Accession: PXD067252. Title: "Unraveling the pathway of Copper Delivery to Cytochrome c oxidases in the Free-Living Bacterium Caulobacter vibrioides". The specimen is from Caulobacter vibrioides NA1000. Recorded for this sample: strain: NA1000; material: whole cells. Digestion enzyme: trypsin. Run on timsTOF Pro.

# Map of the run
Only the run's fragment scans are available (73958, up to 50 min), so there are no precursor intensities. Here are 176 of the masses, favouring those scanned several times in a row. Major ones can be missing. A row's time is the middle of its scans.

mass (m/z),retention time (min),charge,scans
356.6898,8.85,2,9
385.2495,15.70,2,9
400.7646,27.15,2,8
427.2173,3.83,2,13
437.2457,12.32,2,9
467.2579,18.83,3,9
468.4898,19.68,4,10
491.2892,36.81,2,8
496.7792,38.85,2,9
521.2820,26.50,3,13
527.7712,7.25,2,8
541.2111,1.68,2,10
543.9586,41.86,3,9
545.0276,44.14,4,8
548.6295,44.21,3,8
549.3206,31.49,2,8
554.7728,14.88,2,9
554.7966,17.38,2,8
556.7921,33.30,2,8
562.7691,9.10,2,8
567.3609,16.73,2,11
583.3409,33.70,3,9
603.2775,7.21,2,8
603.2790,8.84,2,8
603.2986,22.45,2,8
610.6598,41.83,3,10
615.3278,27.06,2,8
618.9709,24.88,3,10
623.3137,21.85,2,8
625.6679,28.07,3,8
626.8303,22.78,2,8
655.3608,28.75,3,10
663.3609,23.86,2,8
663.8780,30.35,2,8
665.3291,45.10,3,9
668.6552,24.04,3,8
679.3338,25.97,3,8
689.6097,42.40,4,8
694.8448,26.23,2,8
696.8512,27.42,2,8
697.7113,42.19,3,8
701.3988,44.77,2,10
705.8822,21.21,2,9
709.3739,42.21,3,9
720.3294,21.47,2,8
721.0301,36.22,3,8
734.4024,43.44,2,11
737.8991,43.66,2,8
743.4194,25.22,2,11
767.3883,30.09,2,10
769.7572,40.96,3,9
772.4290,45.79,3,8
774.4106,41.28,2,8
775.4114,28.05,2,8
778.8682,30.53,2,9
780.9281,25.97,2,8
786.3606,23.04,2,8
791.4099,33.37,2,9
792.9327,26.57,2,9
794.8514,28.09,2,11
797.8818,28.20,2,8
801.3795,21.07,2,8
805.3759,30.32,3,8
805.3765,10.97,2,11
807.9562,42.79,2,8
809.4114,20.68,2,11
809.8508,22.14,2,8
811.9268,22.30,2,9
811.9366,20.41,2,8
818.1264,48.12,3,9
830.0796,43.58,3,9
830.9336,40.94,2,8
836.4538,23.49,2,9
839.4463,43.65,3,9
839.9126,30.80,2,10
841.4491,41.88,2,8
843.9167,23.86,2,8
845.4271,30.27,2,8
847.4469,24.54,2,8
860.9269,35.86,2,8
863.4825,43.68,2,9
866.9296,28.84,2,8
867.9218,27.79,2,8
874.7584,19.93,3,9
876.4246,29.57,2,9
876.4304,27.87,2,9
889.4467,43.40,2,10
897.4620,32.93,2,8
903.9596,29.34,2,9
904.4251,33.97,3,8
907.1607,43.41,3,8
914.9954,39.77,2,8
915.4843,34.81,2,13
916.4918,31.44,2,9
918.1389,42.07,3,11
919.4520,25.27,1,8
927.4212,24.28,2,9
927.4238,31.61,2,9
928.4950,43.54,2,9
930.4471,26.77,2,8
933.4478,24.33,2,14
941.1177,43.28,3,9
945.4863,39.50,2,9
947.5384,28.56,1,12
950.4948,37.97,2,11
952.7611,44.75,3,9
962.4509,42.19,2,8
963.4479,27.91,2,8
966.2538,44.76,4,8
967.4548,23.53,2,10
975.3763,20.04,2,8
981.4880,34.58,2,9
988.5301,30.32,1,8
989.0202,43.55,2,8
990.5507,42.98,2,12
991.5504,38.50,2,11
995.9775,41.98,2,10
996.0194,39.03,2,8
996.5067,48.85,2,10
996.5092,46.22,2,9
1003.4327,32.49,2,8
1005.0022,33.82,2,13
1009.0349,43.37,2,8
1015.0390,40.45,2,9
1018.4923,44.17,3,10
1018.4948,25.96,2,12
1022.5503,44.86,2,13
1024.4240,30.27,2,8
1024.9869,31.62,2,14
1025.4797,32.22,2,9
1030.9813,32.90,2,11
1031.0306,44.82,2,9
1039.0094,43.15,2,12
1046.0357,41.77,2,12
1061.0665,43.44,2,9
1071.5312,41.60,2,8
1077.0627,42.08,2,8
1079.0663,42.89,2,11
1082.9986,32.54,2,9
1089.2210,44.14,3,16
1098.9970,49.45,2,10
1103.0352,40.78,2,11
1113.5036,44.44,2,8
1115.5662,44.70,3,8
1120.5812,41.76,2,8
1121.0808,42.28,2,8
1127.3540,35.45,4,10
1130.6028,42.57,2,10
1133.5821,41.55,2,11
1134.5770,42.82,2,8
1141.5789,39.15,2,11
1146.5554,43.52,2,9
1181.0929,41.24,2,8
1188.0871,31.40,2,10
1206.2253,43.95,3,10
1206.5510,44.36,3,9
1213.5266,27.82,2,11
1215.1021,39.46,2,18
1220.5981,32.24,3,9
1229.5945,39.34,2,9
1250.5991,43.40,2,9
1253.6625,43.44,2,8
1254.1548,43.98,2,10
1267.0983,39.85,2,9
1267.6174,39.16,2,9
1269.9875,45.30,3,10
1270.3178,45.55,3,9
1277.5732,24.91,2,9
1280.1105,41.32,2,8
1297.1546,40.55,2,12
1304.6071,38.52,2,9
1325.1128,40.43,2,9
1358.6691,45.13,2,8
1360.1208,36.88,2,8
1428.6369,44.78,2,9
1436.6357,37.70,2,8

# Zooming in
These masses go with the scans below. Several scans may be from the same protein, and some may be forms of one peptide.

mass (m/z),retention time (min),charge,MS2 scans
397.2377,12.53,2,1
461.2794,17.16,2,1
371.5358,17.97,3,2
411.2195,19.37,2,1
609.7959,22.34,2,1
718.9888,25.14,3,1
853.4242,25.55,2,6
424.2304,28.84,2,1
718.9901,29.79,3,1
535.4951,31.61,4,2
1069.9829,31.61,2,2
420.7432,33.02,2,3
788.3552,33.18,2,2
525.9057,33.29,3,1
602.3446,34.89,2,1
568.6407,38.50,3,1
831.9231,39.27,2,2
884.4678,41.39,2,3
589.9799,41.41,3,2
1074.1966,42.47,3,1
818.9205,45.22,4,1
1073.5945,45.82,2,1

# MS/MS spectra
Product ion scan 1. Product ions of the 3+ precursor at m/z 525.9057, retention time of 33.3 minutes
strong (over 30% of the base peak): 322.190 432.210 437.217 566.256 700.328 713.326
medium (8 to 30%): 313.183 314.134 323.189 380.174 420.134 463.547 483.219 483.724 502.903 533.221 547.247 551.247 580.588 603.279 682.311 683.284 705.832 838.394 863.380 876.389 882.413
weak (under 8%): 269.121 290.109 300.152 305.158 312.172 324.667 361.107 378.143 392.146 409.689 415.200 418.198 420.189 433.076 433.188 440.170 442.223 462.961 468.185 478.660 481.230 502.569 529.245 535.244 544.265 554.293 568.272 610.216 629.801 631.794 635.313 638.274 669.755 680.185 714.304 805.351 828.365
Interpreted peaks: 300.152: b3-NH3, 305.158: y2-NH3, 314.134: int. TDP, 322.190: y2, 392.146: int. FED, 420.189: y3-NH3, 432.210: b4, 437.217: y3, 566.256: y4, 568.272: b6-H2O, 682.311: b7-H2O, 700.328: b7, 713.326: y5, 863.380: b8, 876.389: y6
Putative peptide: SKTDPGNYFEDFR 99%

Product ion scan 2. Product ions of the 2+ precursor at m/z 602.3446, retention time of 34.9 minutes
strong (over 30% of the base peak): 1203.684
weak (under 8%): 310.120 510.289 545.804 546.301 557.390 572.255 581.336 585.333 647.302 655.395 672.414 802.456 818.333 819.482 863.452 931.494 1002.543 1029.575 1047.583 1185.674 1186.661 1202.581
Interpreted peaks: 510.289: y8^2, 545.804: y9^2, 546.301: y9^2+i, 557.390: y4, 647.302: b6, 655.395: y5-NH3, 672.414: y5, 802.456: y6-NH3, 819.482: y6, 931.494: y7-NH3, 1002.543: y8-NH3, 1029.575: b9, 1203.684: prec
Putative peptide: LAAEFDLIRR 99%

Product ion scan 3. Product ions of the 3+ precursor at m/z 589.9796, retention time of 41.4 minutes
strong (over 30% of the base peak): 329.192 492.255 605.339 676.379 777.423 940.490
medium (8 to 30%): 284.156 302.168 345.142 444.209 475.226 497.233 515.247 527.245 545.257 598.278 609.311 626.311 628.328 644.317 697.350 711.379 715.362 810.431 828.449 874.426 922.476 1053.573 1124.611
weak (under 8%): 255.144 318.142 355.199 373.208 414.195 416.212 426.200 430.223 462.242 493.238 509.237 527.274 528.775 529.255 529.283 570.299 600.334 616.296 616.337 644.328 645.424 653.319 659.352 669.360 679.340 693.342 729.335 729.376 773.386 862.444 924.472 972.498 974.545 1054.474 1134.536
Interpreted peaks: 255.144: y2-NH3, 284.156: b3-H2O, 302.168: b3, 318.142: int. YGP, 329.192: y3, 345.142: int. TAGD, 355.199: b4-H2O, 373.208: b4, 430.223: b5, 475.226: y4-NH3, 492.255: y4, 527.245: b6-H2O, 545.257: b6, 605.339: y5, 626.311: b7-H2O, 644.328: b7, 659.352: y6-NH3, 676.379: y6, 697.350: b8-H2O, 715.362: b8, 777.423: y7, 810.431: b9-H2O, 828.449: b9, 922.476: y8-H2O, 940.490: y8, 1053.573: y9, 1124.611: y10
Putative peptide: TVTAGDVALYTALYGPR 99%

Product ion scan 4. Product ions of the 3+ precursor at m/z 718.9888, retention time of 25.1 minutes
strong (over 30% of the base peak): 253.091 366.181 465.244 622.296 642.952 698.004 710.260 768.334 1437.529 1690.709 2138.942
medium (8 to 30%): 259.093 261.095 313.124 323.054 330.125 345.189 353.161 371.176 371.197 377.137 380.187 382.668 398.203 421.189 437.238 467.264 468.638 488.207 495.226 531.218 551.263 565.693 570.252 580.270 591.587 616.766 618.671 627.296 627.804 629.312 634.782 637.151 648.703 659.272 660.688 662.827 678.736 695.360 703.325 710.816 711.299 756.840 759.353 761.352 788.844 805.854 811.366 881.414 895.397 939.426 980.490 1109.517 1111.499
Interpreted peaks: 366.181: b3, 371.176: y6-H2O^2, 380.187: y6^2, 465.244: b4, 580.270: b5, 622.296: y5, 642.952: y17^3, 695.360: y6-CH4SO, 759.353: y6, 768.334: b7, 895.397: y16^2, 1690.709: y15
Putative peptide: IDHVDGMAVEEAEHQM(+15.99)ATR 90%

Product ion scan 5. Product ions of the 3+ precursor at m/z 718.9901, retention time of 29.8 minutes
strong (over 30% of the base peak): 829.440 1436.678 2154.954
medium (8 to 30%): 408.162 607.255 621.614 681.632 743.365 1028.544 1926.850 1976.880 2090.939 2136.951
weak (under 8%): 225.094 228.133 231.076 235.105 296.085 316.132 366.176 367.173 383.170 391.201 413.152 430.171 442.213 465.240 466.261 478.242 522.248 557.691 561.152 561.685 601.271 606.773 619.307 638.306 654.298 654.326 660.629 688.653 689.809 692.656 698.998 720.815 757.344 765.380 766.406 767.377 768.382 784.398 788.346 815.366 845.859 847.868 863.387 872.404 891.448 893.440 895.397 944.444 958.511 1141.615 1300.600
Same precursor as scan 4, but 5 min later. A modification may sit on another residue here, which would move the fragments between the two sites. The peaks in common include that scan's b3, b4 and y16^2.
Interpreted peaks: 366.176: b3, 465.240: b4, 478.242: y4, 601.271: y10^2, 606.773: b11^2, 743.365: y6, 788.346: y14^2, 845.859: y15^2, 872.404: y7, 895.397: y16^2, 1300.600: y11, 1926.850: y17, 2154.954: prec
Putative peptide: IDHVDGM(+15.99)AVEEAEHQMATR 90%
Further peaks fit a co-eluting peptide: M(+15.99)M(+15.99)IAQPLEVTDR [z=2] - 408.162: b3, 607.255: b5, 619.307: y5, 829.440: y7, 1028.544: y9, 1141.615: y10

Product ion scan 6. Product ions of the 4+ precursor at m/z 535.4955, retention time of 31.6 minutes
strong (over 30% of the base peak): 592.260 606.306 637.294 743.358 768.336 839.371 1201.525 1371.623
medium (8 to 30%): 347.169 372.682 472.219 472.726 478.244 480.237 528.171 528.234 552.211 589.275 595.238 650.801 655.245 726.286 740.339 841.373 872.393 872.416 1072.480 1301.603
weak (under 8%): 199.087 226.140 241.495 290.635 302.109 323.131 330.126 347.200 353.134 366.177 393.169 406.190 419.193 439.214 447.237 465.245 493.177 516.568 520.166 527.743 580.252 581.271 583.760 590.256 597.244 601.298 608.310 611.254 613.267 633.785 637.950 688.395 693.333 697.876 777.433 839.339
Compared with scan 4, the neutral mass is about 15.99 Da lighter. Shared peaks include that scan's b3, b4 and b7. Shifted by that mass: that scan's y5 to 606.306, y6 to 743.358.
Interpreted peaks: 290.635: b5^2, 347.200: y3, 366.177: b3, 447.237: b4-H2O, 465.245: b4, 472.219: y8^2, 478.244: y4, 527.743: y9-H2O^2, 528.234: y9-NH3^2, 589.275: y5-NH3, 592.260: y10-H2O^2, 606.306: y5, 637.294: b6, 650.801: y11^2, 740.339: a7, 743.358: y6, 768.336: b7, 839.371: b8, 872.393: y7, 1072.480: y9, 1201.525: y10, 1371.623: y12
Putative peptide: IDHVDGMAVEEAEHQMATR 99%

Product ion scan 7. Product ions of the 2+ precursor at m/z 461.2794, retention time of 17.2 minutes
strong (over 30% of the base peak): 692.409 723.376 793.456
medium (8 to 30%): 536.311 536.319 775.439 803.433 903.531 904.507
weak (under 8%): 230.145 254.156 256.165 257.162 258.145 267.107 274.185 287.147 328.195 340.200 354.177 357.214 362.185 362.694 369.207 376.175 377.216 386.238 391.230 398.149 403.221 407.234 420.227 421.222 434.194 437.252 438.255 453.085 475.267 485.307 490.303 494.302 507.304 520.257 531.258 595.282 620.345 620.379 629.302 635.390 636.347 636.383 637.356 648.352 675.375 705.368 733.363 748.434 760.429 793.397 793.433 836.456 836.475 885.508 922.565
Interpreted peaks: 256.165: int. GVV, 257.162: y2-NH3, 258.145: int. TGV, 274.185: y2, 357.214: int. TGVV, 369.207: b4-NH3, 386.238: b4, 420.227: y3-NH3, 437.252: y3, 485.307: b5, 536.319: y4, 635.390: y5, 675.375: y6-NH3, 692.409: y6, 775.439: y7-H2O, 793.456: y7
Putative peptide: KTGVVYVR 99%

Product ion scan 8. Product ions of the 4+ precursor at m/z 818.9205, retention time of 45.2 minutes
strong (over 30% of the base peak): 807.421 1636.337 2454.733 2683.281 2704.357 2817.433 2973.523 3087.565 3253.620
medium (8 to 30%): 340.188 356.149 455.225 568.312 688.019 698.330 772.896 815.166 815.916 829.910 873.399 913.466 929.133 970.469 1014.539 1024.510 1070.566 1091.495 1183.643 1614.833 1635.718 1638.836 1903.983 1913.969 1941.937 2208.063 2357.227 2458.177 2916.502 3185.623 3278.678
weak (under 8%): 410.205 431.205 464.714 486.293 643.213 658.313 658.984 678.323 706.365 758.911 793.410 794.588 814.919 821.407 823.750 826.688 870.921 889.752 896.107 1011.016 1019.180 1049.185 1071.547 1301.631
Interpreted peaks: none
Putative peptide: no peptide assigned
A peptide near this m/z would explain some peaks: SPNGVLPEIVERDDHPWFIGVQYHPELK [z=4] - 455.225: b5, 486.293: y4, 568.312: b6, 1070.566: y9, 1183.643: y10, 1941.937: b17, 2704.357: y22, 2817.433: y23, 2916.502: y24, 2973.523: y25, 3087.565: y26

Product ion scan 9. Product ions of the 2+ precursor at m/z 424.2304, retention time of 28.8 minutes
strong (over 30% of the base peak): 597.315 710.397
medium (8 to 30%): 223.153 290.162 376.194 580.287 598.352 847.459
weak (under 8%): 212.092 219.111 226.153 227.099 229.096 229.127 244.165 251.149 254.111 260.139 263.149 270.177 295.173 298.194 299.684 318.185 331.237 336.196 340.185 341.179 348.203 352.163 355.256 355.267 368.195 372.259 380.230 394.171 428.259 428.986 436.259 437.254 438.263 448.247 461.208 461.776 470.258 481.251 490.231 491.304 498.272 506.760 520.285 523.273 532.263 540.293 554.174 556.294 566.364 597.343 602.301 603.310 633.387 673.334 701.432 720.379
Interpreted peaks: 219.111: int. FA, 223.153: a2, 229.127: y2-NH3, 251.149: b2, 290.162: b3-H2O, 352.163: int. GFF, 376.194: y3-NH3, 523.273: y4-NH3, 540.293: y4, 580.287: y5-NH3, 597.315: y5, 602.301: b5, 673.334: b6, 710.397: y6, 847.459: prec
Putative peptide: HLGFFAR 98%

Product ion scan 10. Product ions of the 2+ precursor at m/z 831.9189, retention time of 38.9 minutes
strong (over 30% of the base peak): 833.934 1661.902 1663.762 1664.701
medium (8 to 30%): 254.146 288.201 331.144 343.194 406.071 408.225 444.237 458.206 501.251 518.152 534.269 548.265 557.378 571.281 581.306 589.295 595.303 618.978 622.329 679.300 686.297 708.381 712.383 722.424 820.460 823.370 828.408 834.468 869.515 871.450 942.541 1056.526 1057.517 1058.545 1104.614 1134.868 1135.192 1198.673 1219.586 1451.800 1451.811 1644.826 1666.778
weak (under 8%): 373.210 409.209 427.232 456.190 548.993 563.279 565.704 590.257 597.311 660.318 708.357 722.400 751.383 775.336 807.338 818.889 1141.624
Interpreted peaks: 254.146: b3-H2O, 343.194: b4, 444.237: b5, 589.295: b6-H2O, 595.303: y4, 708.381: y5, 871.450: y6, 1056.526: y9, 1219.586: y10
Putative peptide: LASATYGGAYLWYAR 90%

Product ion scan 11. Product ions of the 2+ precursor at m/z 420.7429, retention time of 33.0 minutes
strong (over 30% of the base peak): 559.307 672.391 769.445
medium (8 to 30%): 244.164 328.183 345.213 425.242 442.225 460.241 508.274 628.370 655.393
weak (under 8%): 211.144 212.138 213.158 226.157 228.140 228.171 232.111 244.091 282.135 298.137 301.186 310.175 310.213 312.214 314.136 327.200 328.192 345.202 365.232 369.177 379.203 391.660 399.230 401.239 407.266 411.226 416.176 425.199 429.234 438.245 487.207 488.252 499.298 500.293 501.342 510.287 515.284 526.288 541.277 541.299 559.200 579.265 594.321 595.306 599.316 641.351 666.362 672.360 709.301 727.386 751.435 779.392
Interpreted peaks: none
Putative peptide: unknown

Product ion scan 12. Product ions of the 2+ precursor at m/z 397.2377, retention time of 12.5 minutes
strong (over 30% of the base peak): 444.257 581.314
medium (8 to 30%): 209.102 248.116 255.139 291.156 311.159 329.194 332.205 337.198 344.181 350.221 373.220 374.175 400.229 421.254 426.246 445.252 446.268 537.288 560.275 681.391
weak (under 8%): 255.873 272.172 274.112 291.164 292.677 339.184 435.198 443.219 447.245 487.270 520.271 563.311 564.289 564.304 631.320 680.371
Interpreted peaks: 209.102: int. HA, 272.172: y2, 291.164: y5^2, 332.205: b3-H2O, 350.221: b3, 373.220: y3, 421.254: b4, 426.246: y4-H2O, 444.257: y4, 563.311: y5-H2O, 564.289: y5-NH3, 581.314: y5, 680.371: y6
Putative peptide: LVHATPR 99%

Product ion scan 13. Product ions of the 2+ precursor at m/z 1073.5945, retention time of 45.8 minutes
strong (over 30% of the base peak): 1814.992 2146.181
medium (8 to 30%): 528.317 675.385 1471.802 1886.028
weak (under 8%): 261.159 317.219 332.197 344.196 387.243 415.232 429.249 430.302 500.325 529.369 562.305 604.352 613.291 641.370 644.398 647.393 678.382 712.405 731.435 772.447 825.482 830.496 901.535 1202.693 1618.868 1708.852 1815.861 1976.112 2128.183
Interpreted peaks: 261.159: b2, 317.219: y3, 332.197: b3, 344.196: int. PVF, 415.232: int. APVF, 429.249: b4, 430.302: y4, 500.325: a5, 528.317: b5, 529.369: y5, 644.398: y6, 647.393: a6, 675.385: b6, 731.435: y7, 772.447: b7, 830.496: y8, 901.535: y9, 1202.693: y12, 1471.802: y15, 1618.868: y16, 1814.992: y18, 1886.028: y19, 2146.181: prec
Putative peptide: FLAPVFPGDTLSAVSDVIGLK 99%

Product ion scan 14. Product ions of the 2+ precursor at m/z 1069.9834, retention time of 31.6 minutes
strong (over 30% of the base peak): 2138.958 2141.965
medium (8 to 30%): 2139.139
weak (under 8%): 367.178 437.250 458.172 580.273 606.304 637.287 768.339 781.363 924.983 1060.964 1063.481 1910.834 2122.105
Same neutral mass as scan 6, at another charge and at about the same time. Shared peaks include scan 6's b6, b7 and y5.
Interpreted peaks: 580.273: b5, 606.304: y5, 637.287: b6, 768.339: b7, 1060.964: prec-H2O^2, 1910.834: y17, 2138.958: prec
Putative peptide: IDHVDGMAVEEAEHQMATR 90%

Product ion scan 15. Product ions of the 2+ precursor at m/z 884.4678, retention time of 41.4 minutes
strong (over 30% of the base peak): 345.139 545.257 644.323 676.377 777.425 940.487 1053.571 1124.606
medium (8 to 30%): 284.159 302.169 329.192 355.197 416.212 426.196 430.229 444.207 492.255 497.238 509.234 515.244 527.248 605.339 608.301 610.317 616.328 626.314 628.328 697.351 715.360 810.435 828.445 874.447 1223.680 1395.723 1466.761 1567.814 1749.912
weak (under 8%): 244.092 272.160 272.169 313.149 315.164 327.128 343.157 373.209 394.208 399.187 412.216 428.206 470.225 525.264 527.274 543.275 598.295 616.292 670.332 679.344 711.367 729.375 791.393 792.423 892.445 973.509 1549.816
The same neutral mass as scan 3, in a different charge state and at about the same time. The peaks in common include that scan's y3, y4, y5, y6, y7, y8, y9 and y10.
Interpreted peaks: 244.092: int. AGD, 272.160: int. VTA, 272.169: y2, 284.159: b3-H2O, 302.169: b3, 329.192: y3, 345.139: int. TAGD, 355.197: b4-H2O, 373.209: b4, 412.216: b5-H2O, 430.229: b5, 492.255: y4, 527.248: b6-H2O, 545.257: b6, 605.339: y5, 616.328: a7, 626.314: b7-H2O, 644.323: b7, 676.377: y6, 697.351: b8-H2O, 715.360: b8, 777.425: y7, 810.435: b9-H2O, 828.445: b9, 940.487: y8, 1053.571: y9, 1124.606: y10, 1223.680: y11, 1395.723: y13, 1466.761: y14, 1567.814: y15
Putative peptide: TVTAGDVALYTALYGPR 99%

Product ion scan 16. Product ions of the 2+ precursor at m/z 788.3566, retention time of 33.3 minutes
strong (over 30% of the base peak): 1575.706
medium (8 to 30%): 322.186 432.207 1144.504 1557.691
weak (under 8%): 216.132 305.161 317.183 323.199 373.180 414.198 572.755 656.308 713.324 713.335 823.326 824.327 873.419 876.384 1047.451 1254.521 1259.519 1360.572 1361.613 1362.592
The same neutral mass as scan 1, in a different charge state and at about the same time. The peaks in common include scan 1's b4, y2, y5 and y6.
Interpreted peaks: 216.132: b2, 305.161: y2-NH3, 317.183: b3, 322.186: y2, 414.198: b4-H2O, 432.207: b4, 572.755: y9^2, 713.324: y5, 876.384: y6, 1047.451: y8, 1144.504: y9, 1254.521: b11, 1259.519: y10, 1360.572: y11, 1575.706: prec
Putative peptide: SKTDPGNYFEDFR 99%

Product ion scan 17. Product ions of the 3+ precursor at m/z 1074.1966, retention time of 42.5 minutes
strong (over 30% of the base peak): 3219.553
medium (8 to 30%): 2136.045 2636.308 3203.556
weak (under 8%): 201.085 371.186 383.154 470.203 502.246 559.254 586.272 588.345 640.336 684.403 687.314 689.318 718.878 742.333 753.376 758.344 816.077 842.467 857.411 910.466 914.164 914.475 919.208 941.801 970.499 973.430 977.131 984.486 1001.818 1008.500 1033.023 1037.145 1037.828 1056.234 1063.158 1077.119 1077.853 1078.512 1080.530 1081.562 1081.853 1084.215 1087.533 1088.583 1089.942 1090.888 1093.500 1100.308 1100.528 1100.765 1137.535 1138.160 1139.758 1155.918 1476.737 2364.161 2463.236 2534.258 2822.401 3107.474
Interpreted peaks: 383.154: b4-NH3, 586.272: b5, 684.403: y6, 687.314: b6, 753.376: y15^2, 758.344: b7, 857.411: b8, 910.466: y19^2, 1033.023: y21^2, 2136.045: y22, 2364.161: y24, 2463.236: y25, 2534.258: y26
Putative peptide: AQAEWTAVDLAMNAGSVASSPVGGHEPVEALR 90%

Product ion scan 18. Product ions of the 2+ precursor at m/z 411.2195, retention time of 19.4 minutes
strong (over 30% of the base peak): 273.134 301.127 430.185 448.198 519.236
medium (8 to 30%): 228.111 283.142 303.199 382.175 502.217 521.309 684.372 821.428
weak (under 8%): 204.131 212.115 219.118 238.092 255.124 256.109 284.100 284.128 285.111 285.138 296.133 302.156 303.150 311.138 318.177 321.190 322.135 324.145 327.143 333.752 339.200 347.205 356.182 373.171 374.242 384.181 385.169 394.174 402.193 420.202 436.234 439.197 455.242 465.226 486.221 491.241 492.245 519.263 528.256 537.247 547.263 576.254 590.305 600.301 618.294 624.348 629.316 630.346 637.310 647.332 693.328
Interpreted peaks: 204.131: y2, 273.134: a2, 283.142: int. YF-CO, 301.127: b2, 303.199: y3, 311.138: int. YF, 374.242: y4, 382.175: int. YFA, 420.202: a3, 430.185: b3-H2O, 448.198: b3, 491.241: a4, 519.236: b4, 521.309: y5, 590.305: a5, 600.301: b5-H2O, 618.294: b5, 684.372: y6, 821.428: prec
Putative peptide: HYFAVGK 99%

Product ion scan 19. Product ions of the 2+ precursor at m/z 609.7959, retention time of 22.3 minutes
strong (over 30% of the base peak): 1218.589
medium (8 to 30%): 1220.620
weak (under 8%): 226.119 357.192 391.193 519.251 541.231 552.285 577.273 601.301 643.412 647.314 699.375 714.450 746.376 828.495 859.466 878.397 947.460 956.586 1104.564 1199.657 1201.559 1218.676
Interpreted peaks: 391.193: y3, 552.285: y9^2, 577.273: y4, 947.460: y8, 1218.589: prec
Putative peptide: DRAEAVWSER 90%
Further peaks fit a co-eluting peptide: FDKNAAVIVNK [z=2] - 643.412: y6, 647.314: b6, 714.450: y7, 828.495: y8, 859.466: b8, 956.586: y9

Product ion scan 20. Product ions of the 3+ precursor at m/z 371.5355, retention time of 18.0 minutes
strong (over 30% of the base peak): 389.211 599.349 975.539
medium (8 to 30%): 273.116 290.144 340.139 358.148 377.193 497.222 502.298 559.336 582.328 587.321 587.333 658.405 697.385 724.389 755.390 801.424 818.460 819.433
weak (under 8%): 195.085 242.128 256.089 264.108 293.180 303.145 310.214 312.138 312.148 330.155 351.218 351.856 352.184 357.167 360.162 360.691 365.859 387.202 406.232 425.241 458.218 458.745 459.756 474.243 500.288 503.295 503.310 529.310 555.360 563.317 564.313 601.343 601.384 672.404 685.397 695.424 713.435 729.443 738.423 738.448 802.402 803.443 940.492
Interpreted peaks: 195.085: b2, 273.116: y2-NH3, 290.144: y2, 330.155: a3, 340.139: b3-H2O, 358.148: b3, 365.859: prec-NH3^3, 377.193: int. GYR, 389.211: y3, 459.756: y7^2, 474.243: int. GYRP, 497.222: b4-NH3, 502.298: y4, 582.328: y5-NH3, 599.349: y5, 724.389: b6, 738.423: y6-NH3, 975.539: y8
Putative peptide: HGYRPLVDR 99%

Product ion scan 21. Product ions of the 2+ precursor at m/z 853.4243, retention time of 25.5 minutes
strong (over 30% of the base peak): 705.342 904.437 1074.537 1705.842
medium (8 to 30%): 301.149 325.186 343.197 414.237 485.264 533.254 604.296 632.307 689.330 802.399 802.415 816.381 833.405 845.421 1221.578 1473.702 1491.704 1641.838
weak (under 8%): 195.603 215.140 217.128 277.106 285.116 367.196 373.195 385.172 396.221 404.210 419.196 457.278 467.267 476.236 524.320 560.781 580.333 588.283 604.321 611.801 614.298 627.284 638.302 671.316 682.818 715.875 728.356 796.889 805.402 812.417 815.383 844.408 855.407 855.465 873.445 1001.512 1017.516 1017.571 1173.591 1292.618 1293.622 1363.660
Interpreted peaks: 215.140: b2, 301.149: int. TQA, 325.186: b3-H2O, 343.197: b3, 396.221: b4-H2O, 414.237: b4, 457.278: a5, 467.267: b5-H2O, 476.236: y4, 485.264: b5, 533.254: y5, 604.296: y6, 614.298: b6-H2O, 632.307: b6, 638.302: y13-NH3^2, 671.316: b7-H2O, 689.330: b7, 705.342: y7, 796.889: y16^2, 802.415: b8, 815.383: y8-H2O, 816.381: y8-NH3, 833.405: y8, 844.408: prec-H2O^2, 873.445: b9, 904.437: y9, 1001.512: b10, 1017.516: y10, 1074.537: y11, 1173.591: b12, 1221.578: y12, 1292.618: y13, 1293.622: y13+i, 1363.660: y14, 1473.702: y15-H2O, 1491.704: y15, 1705.842: prec
Putative peptide: LTQAAM(+15.99)GIAQTAGEEAK 99%

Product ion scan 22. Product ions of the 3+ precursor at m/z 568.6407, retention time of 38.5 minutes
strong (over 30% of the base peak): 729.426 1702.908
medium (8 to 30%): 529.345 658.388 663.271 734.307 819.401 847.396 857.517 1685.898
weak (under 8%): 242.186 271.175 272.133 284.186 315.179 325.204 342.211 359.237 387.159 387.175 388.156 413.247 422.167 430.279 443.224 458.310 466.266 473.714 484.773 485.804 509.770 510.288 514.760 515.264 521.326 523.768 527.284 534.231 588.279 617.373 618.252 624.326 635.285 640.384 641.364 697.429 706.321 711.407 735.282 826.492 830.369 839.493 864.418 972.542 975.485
Interpreted peaks: 242.186: int. LK, 271.175: y2-NH3, 272.133: b2, 342.211: y3-NH3, 359.237: y3, 387.159: b3, 413.247: y4-NH3, 430.279: y4, 485.804: y9^2, 514.760: b9-H2O^2, 515.264: b9-H2O^2+i, 521.326: y10^2, 523.768: b9^2, 529.345: y5, 534.231: b4, 588.279: b10^2, 640.384: y6-H2O, 641.364: y6-NH3, 658.388: y6, 663.271: b5, 711.407: y7-H2O, 729.426: y7, 734.307: b6, 819.401: a7, 830.369: b7-NH3, 839.493: y8-H2O, 847.396: b7, 857.517: y8, 975.485: b8
Putative peptide: RDDFEALKAEVAALR 99%

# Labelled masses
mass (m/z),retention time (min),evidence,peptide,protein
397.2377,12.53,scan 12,LVHATPR,Dehydrogenase with MaoC-like domain/dehydrogenase with MaoC-like domain (A0A0H3CE00)
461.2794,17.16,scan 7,KTGVVYVR,Dehydrogenase with MaoC-like domain/dehydrogenase with MaoC-like domain (A0A0H3CE00)
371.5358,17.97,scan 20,HGYRPLVDR,Beta-lactamase repressor (A0A0H3C9S9)
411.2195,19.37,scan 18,HYFAVGK,Uncharacterized protein (A0A0H3C642)
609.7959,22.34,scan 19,DRAEAVWSER,Polyketide cyclase-dehydrase/lipid transport protein (A0A0H3C5J0)
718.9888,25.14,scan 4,IDHVDGMAVEEAEHQM(+15.99)ATR,Dehydrogenase with MaoC-like domain/dehydrogenase with MaoC-like domain (A0A0H3CE00)
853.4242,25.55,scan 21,LTQAAM(+15.99)GIAQTAGEEAK,BMFP membrane fusogenic protein (A0A0H3C618)
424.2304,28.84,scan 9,HLGFFAR,Phosphoglycerate mutase (A0A0H3C9Z2)
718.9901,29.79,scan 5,IDHVDGM(+15.99)AVEEAEHQMATR,Dehydrogenase with MaoC-like domain/dehydrogenase with MaoC-like domain (A0A0H3CE00)
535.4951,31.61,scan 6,IDHVDGMAVEEAEHQMATR,Dehydrogenase with MaoC-like domain/dehydrogenase with MaoC-like domain (A0A0H3CE00)
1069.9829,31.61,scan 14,IDHVDGMAVEEAEHQMATR,Dehydrogenase with MaoC-like domain/dehydrogenase with MaoC-like domain (A0A0H3CE00)
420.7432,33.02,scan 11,no label,-
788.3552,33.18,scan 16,SKTDPGNYFEDFR,Dehydrogenase with MaoC-like domain/dehydrogenase with MaoC-like domain (A0A0H3CE00)
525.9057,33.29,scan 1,SKTDPGNYFEDFR,Dehydrogenase with MaoC-like domain/dehydrogenase with MaoC-like domain (A0A0H3CE00)
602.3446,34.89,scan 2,LAAEFDLIRR,BMFP membrane fusogenic protein (A0A0H3C618)
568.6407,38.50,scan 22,RDDFEALKAEVAALR,BMFP membrane fusogenic protein (A0A0H3C618)
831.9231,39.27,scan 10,LASATYGGAYLWYAR,Vegetatible incompatibility protein HET-E-1 (A0A0H3C517)
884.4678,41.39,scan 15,TVTAGDVALYTALYGPR,Dehydrogenase with MaoC-like domain/dehydrogenase with MaoC-like domain (A0A0H3CE00)
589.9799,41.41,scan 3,TVTAGDVALYTALYGPR,Dehydrogenase with MaoC-like domain/dehydrogenase with MaoC-like domain (A0A0H3CE00)
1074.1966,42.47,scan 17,AQAEWTAVDLAMNAGSVASSPVGGHEPVEALR,Uncharacterized protein (A0A0H3C642)
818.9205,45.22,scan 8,no label,-
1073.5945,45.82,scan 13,FLAPVFPGDTLSAVSDVIGLK,Dehydrogenase with MaoC-like domain/dehydrogenase with MaoC-like domain (A0A0H3CE00)

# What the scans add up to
- Scans 1, 3, 4, 5, 6, 7, 12, 13, 14, 15 and 16: 6 peptides of Dehydrogenase with MaoC-like domain/dehydrogenase with MaoC-like domain (CCNA_03771, A0A0H3CE00). These scans cover residues 2-14, 19-42, 94-114, 120-127 and 204-222 of its 348 residues.
- Scans 2, 21 and 22: 3 peptides of BMFP membrane fusogenic protein (CCNA_00526, A0A0H3C618). These scans cover residues 14-30 and 40-63 of its 85 residues.
- Scans 17 and 18: 2 peptides of Uncharacterized protein (CCNA_00712, A0A0H3C642). These scans cover residues 32-38 and 42-73 of its 104 residues.